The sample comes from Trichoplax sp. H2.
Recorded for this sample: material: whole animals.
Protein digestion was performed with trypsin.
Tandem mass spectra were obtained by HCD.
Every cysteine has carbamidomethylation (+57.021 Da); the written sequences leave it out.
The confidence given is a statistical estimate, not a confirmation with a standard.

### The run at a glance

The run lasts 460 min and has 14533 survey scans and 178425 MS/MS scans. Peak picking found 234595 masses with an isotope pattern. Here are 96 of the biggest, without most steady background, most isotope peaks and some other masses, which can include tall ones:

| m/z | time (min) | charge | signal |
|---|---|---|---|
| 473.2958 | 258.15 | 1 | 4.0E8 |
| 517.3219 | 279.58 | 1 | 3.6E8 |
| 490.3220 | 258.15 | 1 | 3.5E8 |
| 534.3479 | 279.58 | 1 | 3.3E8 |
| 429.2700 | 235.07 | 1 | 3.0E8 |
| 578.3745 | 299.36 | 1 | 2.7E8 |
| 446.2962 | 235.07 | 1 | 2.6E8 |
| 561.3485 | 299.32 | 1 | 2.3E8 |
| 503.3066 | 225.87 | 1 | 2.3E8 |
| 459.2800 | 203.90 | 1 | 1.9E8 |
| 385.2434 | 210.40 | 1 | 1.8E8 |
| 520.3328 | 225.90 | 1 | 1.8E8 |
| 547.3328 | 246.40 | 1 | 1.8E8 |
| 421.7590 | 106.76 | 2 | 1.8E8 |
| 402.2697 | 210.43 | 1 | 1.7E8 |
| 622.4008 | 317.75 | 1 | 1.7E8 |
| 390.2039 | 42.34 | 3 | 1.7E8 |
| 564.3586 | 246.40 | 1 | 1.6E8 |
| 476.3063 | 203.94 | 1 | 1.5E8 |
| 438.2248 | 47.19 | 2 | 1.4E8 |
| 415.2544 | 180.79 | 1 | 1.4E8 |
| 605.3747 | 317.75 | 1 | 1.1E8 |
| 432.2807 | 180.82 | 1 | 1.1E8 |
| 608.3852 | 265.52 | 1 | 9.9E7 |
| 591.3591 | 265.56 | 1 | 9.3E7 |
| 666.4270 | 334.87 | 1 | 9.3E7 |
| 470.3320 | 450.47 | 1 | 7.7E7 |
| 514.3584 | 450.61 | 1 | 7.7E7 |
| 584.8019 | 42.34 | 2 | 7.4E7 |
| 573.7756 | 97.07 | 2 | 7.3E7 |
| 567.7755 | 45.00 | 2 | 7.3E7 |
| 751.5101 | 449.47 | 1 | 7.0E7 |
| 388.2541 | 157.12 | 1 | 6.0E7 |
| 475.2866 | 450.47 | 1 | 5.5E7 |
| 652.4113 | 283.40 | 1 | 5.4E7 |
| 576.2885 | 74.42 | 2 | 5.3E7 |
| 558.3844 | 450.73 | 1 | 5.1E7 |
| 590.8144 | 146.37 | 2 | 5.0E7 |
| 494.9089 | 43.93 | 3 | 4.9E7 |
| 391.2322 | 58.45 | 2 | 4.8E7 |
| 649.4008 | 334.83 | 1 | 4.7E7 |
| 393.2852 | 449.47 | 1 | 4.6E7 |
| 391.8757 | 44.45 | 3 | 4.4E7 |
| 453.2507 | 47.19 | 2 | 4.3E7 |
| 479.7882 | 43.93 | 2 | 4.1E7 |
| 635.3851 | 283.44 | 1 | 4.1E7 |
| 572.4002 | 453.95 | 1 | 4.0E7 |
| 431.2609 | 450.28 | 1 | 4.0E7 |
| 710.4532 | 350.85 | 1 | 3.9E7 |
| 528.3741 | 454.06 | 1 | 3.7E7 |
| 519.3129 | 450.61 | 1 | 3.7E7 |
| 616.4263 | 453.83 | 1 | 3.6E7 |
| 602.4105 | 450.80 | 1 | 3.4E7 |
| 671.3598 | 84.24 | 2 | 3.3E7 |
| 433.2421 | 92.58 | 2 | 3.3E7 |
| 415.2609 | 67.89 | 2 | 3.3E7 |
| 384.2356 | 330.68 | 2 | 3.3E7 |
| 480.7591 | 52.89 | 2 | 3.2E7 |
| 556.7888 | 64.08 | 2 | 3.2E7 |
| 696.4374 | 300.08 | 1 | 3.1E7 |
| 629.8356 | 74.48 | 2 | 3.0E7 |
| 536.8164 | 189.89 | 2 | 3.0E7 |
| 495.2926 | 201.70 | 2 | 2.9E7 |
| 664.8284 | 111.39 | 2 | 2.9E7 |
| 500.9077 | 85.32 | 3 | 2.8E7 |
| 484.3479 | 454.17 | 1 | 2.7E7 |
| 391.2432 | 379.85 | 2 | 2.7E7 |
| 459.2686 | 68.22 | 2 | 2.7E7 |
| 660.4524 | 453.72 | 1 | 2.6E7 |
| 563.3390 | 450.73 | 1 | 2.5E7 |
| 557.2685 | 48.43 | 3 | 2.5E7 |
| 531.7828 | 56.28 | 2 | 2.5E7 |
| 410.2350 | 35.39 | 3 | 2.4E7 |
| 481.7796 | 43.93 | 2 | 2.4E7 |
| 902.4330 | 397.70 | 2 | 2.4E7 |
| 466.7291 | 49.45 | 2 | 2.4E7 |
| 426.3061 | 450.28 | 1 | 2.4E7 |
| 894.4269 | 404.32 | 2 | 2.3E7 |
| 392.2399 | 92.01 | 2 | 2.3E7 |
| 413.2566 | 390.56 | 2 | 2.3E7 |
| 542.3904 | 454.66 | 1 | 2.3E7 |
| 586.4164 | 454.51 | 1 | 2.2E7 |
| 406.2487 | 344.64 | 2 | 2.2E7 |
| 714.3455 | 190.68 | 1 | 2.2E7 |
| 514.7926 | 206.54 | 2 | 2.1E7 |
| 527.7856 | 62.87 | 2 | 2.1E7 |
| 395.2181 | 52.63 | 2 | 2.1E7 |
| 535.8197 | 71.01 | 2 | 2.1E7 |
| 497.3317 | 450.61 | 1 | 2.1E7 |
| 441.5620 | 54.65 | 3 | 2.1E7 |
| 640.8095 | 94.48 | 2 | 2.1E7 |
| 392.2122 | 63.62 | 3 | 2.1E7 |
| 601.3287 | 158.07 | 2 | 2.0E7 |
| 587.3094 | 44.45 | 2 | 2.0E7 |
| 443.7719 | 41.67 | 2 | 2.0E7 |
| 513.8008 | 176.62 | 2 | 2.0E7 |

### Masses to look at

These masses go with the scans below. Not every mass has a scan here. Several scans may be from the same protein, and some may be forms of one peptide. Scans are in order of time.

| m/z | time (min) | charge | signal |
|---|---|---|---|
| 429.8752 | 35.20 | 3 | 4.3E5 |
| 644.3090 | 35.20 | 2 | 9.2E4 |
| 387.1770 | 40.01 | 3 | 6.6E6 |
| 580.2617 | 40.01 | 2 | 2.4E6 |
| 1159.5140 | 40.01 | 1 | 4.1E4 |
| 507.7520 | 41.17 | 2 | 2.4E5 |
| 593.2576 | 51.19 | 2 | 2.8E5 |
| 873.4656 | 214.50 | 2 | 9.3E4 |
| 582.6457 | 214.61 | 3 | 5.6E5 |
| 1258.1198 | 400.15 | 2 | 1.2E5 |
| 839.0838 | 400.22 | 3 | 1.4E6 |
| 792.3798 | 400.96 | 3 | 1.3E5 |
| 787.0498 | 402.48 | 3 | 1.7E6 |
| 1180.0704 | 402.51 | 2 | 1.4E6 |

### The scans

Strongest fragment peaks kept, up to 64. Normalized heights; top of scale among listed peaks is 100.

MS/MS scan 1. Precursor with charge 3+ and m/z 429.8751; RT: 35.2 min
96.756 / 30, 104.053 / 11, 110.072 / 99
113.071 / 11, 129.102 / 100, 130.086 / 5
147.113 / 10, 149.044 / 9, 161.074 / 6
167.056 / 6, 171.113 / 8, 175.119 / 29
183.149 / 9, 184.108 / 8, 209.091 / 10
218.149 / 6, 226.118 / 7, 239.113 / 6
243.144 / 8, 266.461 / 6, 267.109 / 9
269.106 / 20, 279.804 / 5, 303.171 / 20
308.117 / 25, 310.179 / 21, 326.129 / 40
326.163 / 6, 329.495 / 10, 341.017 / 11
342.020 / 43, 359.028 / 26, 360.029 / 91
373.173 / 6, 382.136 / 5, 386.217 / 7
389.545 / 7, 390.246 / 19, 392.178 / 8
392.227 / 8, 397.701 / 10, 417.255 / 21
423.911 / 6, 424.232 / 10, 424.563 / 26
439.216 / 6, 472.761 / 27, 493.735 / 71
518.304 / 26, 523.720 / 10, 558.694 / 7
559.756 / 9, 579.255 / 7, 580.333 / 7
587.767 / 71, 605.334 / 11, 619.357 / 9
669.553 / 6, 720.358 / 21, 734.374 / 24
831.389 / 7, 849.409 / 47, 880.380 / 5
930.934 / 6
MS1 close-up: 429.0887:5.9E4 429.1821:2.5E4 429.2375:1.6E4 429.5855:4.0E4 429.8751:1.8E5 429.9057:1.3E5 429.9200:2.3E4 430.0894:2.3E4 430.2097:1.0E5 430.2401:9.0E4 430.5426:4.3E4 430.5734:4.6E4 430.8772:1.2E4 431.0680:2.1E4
Plausible peptides: {"LGMHEDSTNRK": "99%"}
Fragment annotation: 104.053 [Imm-M]; 110.072 [Imm-H]; 129.102 [y1-H2O]; 130.086 [y1-NH3]; 147.113 [y1]; 171.113 [b2]; 303.171 [y5^2]; 326.129 [internal GMH]; 329.495 [y8^3]; 373.173 [y9^3]; 382.136 [internal HED]; 392.178 [y10^3]; 417.255 [y3]; 439.216 [b4]; 493.735 [y8^2]; 518.304 [y4]; 579.255 [y10-NH3^2]; 587.767 [y10^2]; 605.334 [y5]; 720.358 [y6]; 831.389 [y7-H2O]; 849.409 [y7]

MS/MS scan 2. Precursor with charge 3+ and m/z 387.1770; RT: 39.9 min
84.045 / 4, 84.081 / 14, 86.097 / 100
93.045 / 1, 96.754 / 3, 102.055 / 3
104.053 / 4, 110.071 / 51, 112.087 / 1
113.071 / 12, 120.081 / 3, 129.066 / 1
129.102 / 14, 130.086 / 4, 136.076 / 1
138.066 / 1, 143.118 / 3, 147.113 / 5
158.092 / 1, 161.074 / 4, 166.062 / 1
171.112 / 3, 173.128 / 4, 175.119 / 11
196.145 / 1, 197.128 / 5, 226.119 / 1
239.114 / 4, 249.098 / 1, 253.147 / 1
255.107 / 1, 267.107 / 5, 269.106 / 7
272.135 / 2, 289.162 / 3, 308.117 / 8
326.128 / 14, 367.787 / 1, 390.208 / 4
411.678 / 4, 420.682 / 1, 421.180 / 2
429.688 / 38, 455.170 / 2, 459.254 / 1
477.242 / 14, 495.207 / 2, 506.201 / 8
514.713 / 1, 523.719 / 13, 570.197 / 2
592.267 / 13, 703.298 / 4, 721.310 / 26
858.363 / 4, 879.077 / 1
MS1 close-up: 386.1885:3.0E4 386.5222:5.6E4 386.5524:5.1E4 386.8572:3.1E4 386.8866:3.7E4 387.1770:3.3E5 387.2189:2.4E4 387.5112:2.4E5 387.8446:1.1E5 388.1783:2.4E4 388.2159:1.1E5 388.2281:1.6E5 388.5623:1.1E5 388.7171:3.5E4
Against scan 1, this peptide measures about 128.09 Da lighter. Shared peaks include scan 1's b2. Moved by the same mass: scan 1's y3 to 289.162 (y2 here), y4 to 390.208 (y3 here), y5 to 477.242 (y4 here), y6 to 592.267 (y5 here), y7 to 721.310 (y6 here).
Plausible peptides: {"LGMHEDSTNR": "99%"}
Fragment annotation: 84.045 [Imm-E-H2O]; 86.097 [Imm-L/I]; 102.055 [Imm-E]; 104.053 [Imm-M]; 110.071 [Imm-H]; 112.087 [Imm-R-NH3]; 143.118 [a2]; 158.092 [y1-NH3]; 171.112 [b2]; 175.119 [y1]; 239.114 [internal HE-CO]; 249.098 [internal HE-H2O]; 267.107 [internal HE]; 269.106 [internal MH]; 272.135 [y2-NH3]; 289.162 [y2]; 326.128 [internal GMH]; 390.208 [y3]; 420.682 [y7-H2O^2]; 429.688 [y7^2]; 455.170 [internal GMHE]; 477.242 [y4]; 495.207 [y8^2]; 514.713 [y9-H2O^2]; 523.719 [y9^2]; 592.267 [y5]; 703.298 [y6-H2O]; 721.310 [y6]; 858.363 [y7]

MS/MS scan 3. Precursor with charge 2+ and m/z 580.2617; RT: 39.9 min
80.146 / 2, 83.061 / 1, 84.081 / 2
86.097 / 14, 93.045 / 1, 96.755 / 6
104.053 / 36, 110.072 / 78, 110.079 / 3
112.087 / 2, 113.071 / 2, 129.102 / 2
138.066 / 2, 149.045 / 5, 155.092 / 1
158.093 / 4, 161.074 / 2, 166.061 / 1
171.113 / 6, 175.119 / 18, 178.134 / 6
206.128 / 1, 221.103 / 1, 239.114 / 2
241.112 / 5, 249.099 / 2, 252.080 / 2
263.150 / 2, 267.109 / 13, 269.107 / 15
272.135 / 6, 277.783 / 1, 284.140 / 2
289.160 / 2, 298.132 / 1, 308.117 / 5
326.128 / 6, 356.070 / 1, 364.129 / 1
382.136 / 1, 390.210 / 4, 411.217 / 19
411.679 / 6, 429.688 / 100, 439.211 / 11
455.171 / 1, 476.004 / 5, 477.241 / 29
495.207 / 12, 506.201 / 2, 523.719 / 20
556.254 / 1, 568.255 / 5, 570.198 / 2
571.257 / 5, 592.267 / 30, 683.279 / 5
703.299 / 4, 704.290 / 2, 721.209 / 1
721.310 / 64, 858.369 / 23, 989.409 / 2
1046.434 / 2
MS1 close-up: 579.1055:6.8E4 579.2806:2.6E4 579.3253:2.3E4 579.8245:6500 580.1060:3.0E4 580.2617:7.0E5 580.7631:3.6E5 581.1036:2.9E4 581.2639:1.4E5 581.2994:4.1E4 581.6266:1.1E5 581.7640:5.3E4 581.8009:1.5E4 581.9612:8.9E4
The same neutral mass as scan 2, at another charge and at about the same time. Shared peaks include that scan's y3, y4, y5, y6, y7, y7^2, y8^2 and y9^2.
Plausible peptides: {"LGMHEDSTNR": "99%"}
Fragment annotation: 86.097 [Imm-L/I]; 104.053 [Imm-M]; 110.072 [Imm-H]; 112.087 [Imm-R-NH3]; 158.093 [y1-NH3]; 171.113 [b2]; 175.119 [y1]; 239.114 [internal HE-CO]; 241.112 [internal MH-CO]; 249.099 [internal HE-H2O]; 267.109 [internal HE]; 269.107 [internal MH]; 272.135 [y2-NH3]; 284.140 [b3-H2O]; 289.160 [y2]; 326.128 [internal GMH]; 382.136 [internal HED]; 390.210 [y3]; 411.217 [a4]; 429.688 [y7^2]; 439.211 [b4]; 455.171 [internal GMHE]; 477.241 [y4]; 495.207 [y8^2]; 523.719 [y9^2]; 568.255 [b5]; 571.257 [p-H2O^2]; 592.267 [y5]; 683.279 [b6]; 703.299 [y6-H2O]; 704.290 [y6-NH3]; 721.310 [y6]; 858.369 [y7]; 989.409 [y8]; 1046.434 [y9]

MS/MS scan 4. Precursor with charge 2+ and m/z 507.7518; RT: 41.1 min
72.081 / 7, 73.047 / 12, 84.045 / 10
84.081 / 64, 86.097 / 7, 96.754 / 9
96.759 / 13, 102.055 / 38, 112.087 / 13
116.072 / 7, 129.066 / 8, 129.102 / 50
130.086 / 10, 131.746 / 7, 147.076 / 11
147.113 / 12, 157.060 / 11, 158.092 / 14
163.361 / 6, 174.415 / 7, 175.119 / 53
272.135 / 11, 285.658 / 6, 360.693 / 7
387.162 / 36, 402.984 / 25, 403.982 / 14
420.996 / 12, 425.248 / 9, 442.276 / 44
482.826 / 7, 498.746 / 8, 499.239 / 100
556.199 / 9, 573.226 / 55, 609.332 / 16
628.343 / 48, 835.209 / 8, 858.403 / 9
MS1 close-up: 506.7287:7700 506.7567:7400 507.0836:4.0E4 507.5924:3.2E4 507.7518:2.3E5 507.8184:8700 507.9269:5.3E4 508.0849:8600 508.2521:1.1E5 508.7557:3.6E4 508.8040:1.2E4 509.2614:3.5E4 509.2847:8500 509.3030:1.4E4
Plausible peptides: {"RDDGEPLGR": "99%"}
Fragment annotation: 84.045 [Imm-E-H2O]; 86.097 [Imm-L/I]; 102.055 [Imm-E]; 112.087 [Imm-R-NH3]; 158.092 [y1-NH3]; 175.119 [y1]; 272.135 [b2]; 387.162 [b3]; 425.248 [y4-NH3]; 442.276 [y4]; 498.746 [p-H2O^2]; 499.239 [p-NH3^2]; 556.199 [b5-NH3]; 573.226 [b5]; 628.343 [y6]; 858.403 [y8]

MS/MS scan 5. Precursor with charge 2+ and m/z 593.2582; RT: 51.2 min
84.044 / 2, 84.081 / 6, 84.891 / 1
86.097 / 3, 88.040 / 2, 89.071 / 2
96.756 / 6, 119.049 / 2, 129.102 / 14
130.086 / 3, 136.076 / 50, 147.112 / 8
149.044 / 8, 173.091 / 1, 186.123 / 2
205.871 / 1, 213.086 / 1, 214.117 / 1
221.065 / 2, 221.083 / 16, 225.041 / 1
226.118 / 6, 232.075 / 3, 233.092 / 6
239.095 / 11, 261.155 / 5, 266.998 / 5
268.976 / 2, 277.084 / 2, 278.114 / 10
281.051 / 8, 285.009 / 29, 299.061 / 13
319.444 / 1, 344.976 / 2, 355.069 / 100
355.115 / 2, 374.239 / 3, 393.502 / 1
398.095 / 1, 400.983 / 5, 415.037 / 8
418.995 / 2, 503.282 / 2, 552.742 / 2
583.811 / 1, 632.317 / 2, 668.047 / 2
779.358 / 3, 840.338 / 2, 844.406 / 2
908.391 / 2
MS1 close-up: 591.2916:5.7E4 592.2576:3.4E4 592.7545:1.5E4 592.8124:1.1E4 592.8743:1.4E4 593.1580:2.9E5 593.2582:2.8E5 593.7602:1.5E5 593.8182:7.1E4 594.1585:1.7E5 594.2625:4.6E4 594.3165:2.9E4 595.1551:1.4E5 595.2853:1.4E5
Plausible peptides: {"YNEM(+15.99)EELNK": "99%"}
Fragment annotation: 84.044 [Imm-E-H2O]; 84.081 [Imm-K-NH3]; 86.097 [Imm-L/I]; 129.102 [y1-H2O]; 130.086 [y1-NH3]; 136.076 [Imm-Y]; 147.112 [y1]; 261.155 [y2]; 278.114 [b2]; 374.239 [y3]; 503.282 [y4]; 632.317 [y5]; 779.358 [y6]; 844.406 [y7-CH4SO]; 908.391 [y7]

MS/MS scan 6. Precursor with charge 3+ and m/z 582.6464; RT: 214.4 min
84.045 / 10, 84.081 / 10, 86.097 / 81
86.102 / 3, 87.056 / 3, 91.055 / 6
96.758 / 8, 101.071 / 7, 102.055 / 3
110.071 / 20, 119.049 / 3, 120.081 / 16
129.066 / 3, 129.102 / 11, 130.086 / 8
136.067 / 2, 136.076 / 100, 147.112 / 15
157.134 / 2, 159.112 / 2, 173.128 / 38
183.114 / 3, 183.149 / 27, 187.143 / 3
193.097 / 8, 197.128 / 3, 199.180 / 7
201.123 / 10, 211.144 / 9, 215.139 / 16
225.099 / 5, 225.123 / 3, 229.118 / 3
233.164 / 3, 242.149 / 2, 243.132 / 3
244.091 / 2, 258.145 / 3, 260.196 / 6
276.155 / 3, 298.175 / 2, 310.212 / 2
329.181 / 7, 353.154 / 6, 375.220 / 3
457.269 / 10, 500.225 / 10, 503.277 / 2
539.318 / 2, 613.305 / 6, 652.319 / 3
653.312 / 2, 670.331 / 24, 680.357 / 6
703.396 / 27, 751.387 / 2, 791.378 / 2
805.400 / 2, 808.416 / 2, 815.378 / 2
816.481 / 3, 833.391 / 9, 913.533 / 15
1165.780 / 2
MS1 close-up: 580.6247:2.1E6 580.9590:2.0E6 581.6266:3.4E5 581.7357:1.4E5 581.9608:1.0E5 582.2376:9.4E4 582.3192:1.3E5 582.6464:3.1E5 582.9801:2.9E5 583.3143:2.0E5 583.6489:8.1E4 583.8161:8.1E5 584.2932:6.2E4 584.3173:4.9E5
Plausible peptides: {"HSQFIGYPISLQVEK": "99%"}
Fragment annotation: 84.045 [Imm-E-H2O]; 84.081 [Imm-K-NH3]; 86.097 [Imm-L/I]; 101.071 [Imm-Q]; 102.055 [Imm-E]; 110.071 [Imm-H]; 120.081 [Imm-F]; 129.102 [y1-H2O]; 130.086 [y1-NH3]; 136.076 [Imm-Y]; 147.112 [y1]; 173.128 [internal IS-CO]; 183.114 [internal IS-H2O]; 183.149 [internal PI-CO]; 201.123 [internal IS]; 211.144 [internal PI]; 225.099 [b2]; 229.118 [internal VE]; 242.149 [internal LQ]; 258.145 [y2-H2O]; 276.155 [y2]; 298.175 [internal PIS]; 329.181 [internal SLQ]; 353.154 [b3]; 375.220 [y3]; 457.269 [y8^2]; 500.225 [b4]; 503.277 [y4]; 539.318 [internal PISLQ]; 613.305 [b5]; 652.319 [b6-H2O]; 653.312 [b6-NH3]; 670.331 [b6]; 703.396 [y6]; 805.400 [a7]; 815.378 [b7-H2O]; 816.481 [y7]; 833.391 [b7]; 913.533 [y8]

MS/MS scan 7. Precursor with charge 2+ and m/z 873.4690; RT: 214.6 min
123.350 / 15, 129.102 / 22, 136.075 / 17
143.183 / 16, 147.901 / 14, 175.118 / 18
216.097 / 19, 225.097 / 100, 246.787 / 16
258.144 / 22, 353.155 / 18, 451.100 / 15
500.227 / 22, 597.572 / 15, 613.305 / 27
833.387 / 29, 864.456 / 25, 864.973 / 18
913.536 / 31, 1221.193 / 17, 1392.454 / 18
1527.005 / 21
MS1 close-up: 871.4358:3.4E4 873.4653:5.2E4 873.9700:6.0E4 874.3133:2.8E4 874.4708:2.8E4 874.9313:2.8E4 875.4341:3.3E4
Same neutral mass as scan 6, at another charge and at about the same time. Shared peaks include that scan's b2, b3, b4, b5, b7 and y8.
Plausible peptides: {"HSQFIGYPISLQVEK": "90%"}
Fragment annotation: 129.102 [y1-H2O]; 136.075 [Imm-Y]; 216.097 [internal SQ]; 225.097 [b2]; 258.144 [y2-H2O]; 353.155 [b3]; 500.227 [b4]; 613.305 [b5]; 833.387 [b7]; 864.456 [p-H2O^2]; 913.536 [y8]

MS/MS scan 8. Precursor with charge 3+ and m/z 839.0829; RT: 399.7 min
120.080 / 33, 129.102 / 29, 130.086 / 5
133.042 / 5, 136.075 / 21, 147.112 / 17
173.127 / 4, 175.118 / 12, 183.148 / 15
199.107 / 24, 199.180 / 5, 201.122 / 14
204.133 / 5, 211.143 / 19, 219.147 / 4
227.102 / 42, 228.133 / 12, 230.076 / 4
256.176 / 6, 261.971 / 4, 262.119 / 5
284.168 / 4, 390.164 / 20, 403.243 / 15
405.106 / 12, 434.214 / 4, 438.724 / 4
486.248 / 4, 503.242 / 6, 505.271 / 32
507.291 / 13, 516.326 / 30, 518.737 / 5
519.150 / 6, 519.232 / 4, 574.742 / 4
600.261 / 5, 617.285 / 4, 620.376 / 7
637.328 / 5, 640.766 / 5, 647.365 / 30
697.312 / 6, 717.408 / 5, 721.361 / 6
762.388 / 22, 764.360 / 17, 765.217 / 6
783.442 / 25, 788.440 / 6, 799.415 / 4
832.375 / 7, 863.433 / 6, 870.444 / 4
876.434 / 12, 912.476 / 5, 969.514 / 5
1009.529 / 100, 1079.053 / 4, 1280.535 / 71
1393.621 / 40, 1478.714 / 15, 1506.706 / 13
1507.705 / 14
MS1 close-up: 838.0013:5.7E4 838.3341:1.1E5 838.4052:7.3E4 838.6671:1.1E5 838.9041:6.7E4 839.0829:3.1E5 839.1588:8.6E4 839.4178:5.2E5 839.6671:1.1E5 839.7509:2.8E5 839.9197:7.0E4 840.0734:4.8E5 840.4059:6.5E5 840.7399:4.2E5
Plausible peptides: {"RVFIMDNCEDLIPEYLNFVK": "99%"}
Fragment annotation: 120.080 [b2-NH3^2]; 129.102 [y1-H2O]; 130.086 [y1-NH3]; 133.042 [Imm-C(cam)]; 136.075 [Imm-Y]; 147.112 [y1]; 183.148 [internal IP-CO]; 199.107 [internal PE-CO]; 211.143 [internal IP]; 227.102 [internal PE]; 228.133 [internal LN]; 230.076 [internal DN]; 256.176 [b2]; 262.119 [internal NF]; 390.164 [internal PEY]; 403.243 [b3]; 405.106 [internal CED]; 438.724 [b7^2]; 505.271 [y8^2]; 507.291 [y4]; 516.326 [b4]; 518.737 [b8^2]; 519.150 [internal DNCE]; 574.742 [b9-NH3^2]; 620.376 [y5]; 640.766 [b10^2]; 647.365 [b5]; 697.312 [b11^2]; 762.388 [b6]; 764.360 [internal PEYLNF]; 783.442 [y6]; 876.434 [b7]; 912.476 [y7]; 1009.529 [y8]; 1280.535 [b10]; 1393.621 [b11]; 1478.714 [a12]; 1506.706 [b12]; 1507.705 [b12 iso1]

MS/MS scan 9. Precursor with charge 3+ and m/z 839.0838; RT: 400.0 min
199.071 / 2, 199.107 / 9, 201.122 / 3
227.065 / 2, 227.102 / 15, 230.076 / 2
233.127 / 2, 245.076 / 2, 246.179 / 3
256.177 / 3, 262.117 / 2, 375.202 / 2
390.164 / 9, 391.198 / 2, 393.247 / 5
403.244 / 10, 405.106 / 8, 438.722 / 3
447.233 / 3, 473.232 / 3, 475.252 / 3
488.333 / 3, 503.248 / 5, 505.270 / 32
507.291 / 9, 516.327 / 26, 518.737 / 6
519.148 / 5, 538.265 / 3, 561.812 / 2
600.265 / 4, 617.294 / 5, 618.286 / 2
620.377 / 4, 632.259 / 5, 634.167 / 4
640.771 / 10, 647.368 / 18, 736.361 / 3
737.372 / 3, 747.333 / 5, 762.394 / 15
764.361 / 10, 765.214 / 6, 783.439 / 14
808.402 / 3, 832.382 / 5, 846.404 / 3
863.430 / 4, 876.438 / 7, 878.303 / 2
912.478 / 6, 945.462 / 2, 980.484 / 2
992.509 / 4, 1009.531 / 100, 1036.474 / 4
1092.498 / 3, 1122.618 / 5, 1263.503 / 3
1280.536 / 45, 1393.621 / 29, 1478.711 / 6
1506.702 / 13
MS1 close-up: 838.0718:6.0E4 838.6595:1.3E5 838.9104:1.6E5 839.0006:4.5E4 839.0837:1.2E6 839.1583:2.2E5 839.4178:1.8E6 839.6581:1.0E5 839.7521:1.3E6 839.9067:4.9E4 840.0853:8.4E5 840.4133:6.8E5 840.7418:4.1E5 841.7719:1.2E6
Same precursor as scan 8 and at about the same time. The peaks in common include that scan's b11, b12, y4, y5, y6, y7, y8 and y8^2.
Plausible peptides: {"RVFIMDNCEDLIPEYLNFVK": "99%"}
Fragment annotation: 199.107 [internal PE-CO]; 227.065 [internal ED-H2O]; 227.102 [internal PE]; 230.076 [internal DN]; 245.076 [internal ED]; 246.179 [y2]; 256.177 [b2]; 262.117 [internal NF]; 375.202 [internal LNF]; 390.164 [internal PEY]; 391.198 [internal YLN]; 393.247 [y3]; 403.244 [b3]; 405.106 [internal CED]; 438.722 [b7^2]; 488.333 [a4]; 503.248 [internal IPEY]; 505.270 [y8^2]; 507.291 [y4]; 516.327 [b4]; 518.737 [b8^2]; 519.148 [internal DNCE]; 538.265 [internal YLNF]; 561.812 [y9^2]; 617.294 [internal PEYLN]; 620.377 [y5]; 632.259 [b10-NH3^2]; 640.771 [b10^2]; 647.368 [b5]; 762.394 [b6]; 764.361 [internal PEYLNF]; 783.439 [y6]; 876.438 [b7]; 912.478 [y7]; 992.509 [y8-NH3]; 1009.531 [y8]; 1036.474 [b8]; 1122.618 [y9]; 1263.503 [b10-NH3]; 1280.536 [b10]; 1393.621 [b11]; 1478.711 [a12]; 1506.702 [b12]

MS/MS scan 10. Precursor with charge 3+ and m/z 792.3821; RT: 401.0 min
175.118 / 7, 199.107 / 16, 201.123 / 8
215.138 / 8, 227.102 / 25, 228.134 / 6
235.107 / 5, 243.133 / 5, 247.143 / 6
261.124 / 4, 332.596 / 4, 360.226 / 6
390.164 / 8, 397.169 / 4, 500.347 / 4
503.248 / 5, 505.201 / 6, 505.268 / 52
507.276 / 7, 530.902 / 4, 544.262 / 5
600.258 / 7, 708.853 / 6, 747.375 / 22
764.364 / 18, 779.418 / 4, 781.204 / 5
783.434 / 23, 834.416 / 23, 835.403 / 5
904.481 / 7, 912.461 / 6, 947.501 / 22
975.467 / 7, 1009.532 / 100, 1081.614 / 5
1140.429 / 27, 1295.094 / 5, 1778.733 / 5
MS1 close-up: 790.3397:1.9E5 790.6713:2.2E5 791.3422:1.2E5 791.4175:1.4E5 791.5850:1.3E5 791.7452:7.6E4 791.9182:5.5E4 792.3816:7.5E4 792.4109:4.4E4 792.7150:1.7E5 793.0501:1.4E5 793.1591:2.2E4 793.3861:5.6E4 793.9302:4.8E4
Compared with scan 8, the neutral mass is about 140.10 Da lighter. Shared peaks include that scan's y6, y8 and y8^2. Moved by the same mass: scan 8's b10 to 1140.429 (b9 here).
Plausible peptides: {"VFIM(+15.99)DNCEDLIPEYLNFVK": "90%"}
Fragment annotation: 199.107 [internal PE-CO]; 227.102 [internal PE]; 228.134 [internal LN]; 247.143 [b2]; 261.124 [internal IM(+15.99)]; 360.226 [b3]; 390.164 [internal PEY]; 503.248 [internal IPEY]; 505.268 [y8^2]; 783.434 [y6]; 1009.532 [y8]; 1140.429 [b9]

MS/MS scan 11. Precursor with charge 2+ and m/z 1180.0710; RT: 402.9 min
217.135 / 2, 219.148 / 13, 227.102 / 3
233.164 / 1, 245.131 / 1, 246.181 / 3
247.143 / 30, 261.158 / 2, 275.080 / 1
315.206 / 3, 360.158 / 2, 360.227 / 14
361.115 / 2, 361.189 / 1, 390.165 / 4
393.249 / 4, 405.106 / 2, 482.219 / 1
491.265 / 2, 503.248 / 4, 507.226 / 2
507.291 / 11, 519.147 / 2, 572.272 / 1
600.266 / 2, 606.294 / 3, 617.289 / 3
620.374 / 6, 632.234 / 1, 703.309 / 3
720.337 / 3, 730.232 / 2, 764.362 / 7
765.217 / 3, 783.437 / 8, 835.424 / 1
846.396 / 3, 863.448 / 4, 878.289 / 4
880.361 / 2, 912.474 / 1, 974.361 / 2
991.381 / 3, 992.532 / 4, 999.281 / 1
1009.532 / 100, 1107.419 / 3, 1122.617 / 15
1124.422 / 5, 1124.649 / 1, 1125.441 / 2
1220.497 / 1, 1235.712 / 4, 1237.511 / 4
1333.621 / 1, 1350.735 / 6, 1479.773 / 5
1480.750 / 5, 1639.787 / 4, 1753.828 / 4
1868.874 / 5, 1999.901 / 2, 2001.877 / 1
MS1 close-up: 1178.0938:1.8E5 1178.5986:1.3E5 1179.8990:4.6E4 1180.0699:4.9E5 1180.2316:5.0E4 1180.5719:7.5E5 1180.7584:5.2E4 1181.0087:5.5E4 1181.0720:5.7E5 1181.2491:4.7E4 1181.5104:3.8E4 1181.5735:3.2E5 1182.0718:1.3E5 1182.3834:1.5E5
Compared with scan 10, the neutral mass is about 16.00 Da lighter. The peaks in common include that scan's b2, b3, y6 and y8. Moved by the same mass: scan 10's b9 to 1124.422.
Plausible peptides: {"VFIMDNCEDLIPEYLNFVK": "99%"}
Fragment annotation: 217.135 [internal IM-CO]; 219.148 [a2]; 227.102 [internal PE]; 233.164 [internal FI-CO]; 245.131 [internal IM]; 246.181 [y2]; 247.143 [b2]; 261.158 [internal FI]; 275.080 [internal NC]; 360.158 [internal IMD]; 360.227 [b3]; 361.115 [internal MDN]; 390.165 [internal PEY]; 393.249 [y3]; 405.106 [internal CED]; 491.265 [b4]; 503.248 [internal IPEY]; 507.226 [internal FIMD]; 507.291 [y4]; 519.147 [internal DNCE]; 606.294 [b5]; 617.289 [internal PEYLN]; 620.374 [y5]; 703.309 [b6-NH3]; 720.337 [b6]; 764.362 [internal PEYLNF]; 783.437 [y6]; 880.361 [b7]; 912.474 [y7]; 1009.532 [y8]; 1107.419 [b9-NH3]; 1122.617 [y9]; 1124.422 [b9]; 1220.497 [b10-NH3]; 1235.712 [y10]; 1237.511 [b10]; 1350.735 [y11]; 1479.773 [y12]; 1639.787 [y13]; 1753.828 [y14]; 1868.874 [y15]; 1999.901 [y16]

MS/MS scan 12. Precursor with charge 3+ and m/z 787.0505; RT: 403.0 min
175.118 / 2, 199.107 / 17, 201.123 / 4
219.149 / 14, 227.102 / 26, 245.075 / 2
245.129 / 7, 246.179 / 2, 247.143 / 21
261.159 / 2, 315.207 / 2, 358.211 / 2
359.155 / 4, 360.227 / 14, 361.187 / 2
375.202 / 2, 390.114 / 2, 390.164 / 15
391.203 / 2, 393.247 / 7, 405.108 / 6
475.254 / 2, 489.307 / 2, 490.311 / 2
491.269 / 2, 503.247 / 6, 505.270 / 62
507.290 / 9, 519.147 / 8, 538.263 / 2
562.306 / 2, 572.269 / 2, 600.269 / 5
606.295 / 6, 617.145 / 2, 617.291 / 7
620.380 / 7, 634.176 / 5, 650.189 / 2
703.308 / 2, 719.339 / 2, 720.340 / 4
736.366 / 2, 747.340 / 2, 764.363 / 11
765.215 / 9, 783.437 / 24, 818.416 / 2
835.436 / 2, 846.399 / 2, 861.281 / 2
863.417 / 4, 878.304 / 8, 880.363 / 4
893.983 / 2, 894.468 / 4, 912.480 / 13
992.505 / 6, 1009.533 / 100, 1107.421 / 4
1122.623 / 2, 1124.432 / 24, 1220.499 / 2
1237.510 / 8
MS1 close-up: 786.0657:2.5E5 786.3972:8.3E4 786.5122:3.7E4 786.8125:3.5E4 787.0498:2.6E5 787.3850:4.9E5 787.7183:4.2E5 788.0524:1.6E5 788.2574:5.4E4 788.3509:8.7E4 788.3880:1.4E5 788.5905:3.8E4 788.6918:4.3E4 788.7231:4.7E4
The same neutral mass as scan 11, at another charge and at about the same time. Recurring here: that scan's y2, y3, y4, y5, y6, y7, y8 and y9.
Plausible peptides: {"VFIMDNCEDLIPEYLNFVK": "99%"}
Fragment annotation: 199.107 [internal PE-CO]; 219.149 [a2]; 227.102 [internal PE]; 245.075 [internal ED]; 245.129 [internal IM]; 246.179 [y2]; 247.143 [b2]; 261.159 [internal FI]; 360.227 [b3]; 361.187 [internal NFV]; 375.202 [internal LNF]; 390.164 [internal PEY]; 393.247 [y3]; 405.108 [internal CED]; 491.269 [b4]; 503.247 [internal IPEY]; 505.270 [y8^2]; 507.290 [y4]; 519.147 [internal DNCE]; 538.263 [internal YLNF]; 606.295 [b5]; 617.291 [internal PEYLN]; 620.380 [y5]; 703.308 [b6-NH3]; 720.340 [b6]; 764.363 [internal PEYLNF]; 783.437 [y6]; 880.363 [b7]; 894.468 [y7-H2O]; 912.480 [y7]; 992.505 [y8-NH3]; 1009.533 [y8]; 1107.421 [b9-NH3]; 1122.623 [y9]; 1124.432 [b9]; 1220.499 [b10-NH3]; 1237.510 [b10]

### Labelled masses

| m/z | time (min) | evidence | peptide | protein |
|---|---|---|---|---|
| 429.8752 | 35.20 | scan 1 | LGMHEDSTNRK | Hsp90 (B3S0J1) |
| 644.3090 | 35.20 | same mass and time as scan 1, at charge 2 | LGMHEDSTNRK | Hsp90 (B3S0J1) |
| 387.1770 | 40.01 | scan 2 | LGMHEDSTNR | Hsp90 (B3S0J1) |
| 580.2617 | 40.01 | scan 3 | LGMHEDSTNR | Hsp90 (B3S0J1) |
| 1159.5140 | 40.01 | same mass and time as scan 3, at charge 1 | LGMHEDSTNR | Hsp90 (B3S0J1) |
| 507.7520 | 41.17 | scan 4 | RDDGEPLGR | Hsp90 (B3S0J1) |
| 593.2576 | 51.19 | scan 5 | YNEM(+15.99)EELNK | Hsp90 (B3S0J1) |
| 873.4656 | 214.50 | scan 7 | HSQFIGYPISLQVEK | Hsp90 (B3S0J1) |
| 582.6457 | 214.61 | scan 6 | HSQFIGYPISLQVEK | Hsp90 (B3S0J1) |
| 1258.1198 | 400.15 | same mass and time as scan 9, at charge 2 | RVFIMDNCEDLIPEYLNFVK | Hsp90 (B3S0J1) |
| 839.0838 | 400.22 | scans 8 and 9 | RVFIMDNCEDLIPEYLNFVK | Hsp90 (B3S0J1) |
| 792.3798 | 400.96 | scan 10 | VFIM(+15.99)DNCEDLIPEYLNFVK | Hsp90 (B3S0J1) |
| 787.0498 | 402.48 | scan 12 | VFIMDNCEDLIPEYLNFVK | Hsp90 (B3S0J1) |
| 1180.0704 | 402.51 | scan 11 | VFIMDNCEDLIPEYLNFVK | Hsp90 (B3S0J1) |

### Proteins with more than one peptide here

- Scans 1, 2, 3, 4, 5, 6, 7, 8, 9, 10, 11 and 12: 7 peptides of Hsp90 (TRIADDRAFT_57068, B3S0J1, Trichoplax adhaerens). These scans cover residues 169-177, 205-219, 276-284, 359-378 and 439-449 of its 722 residues.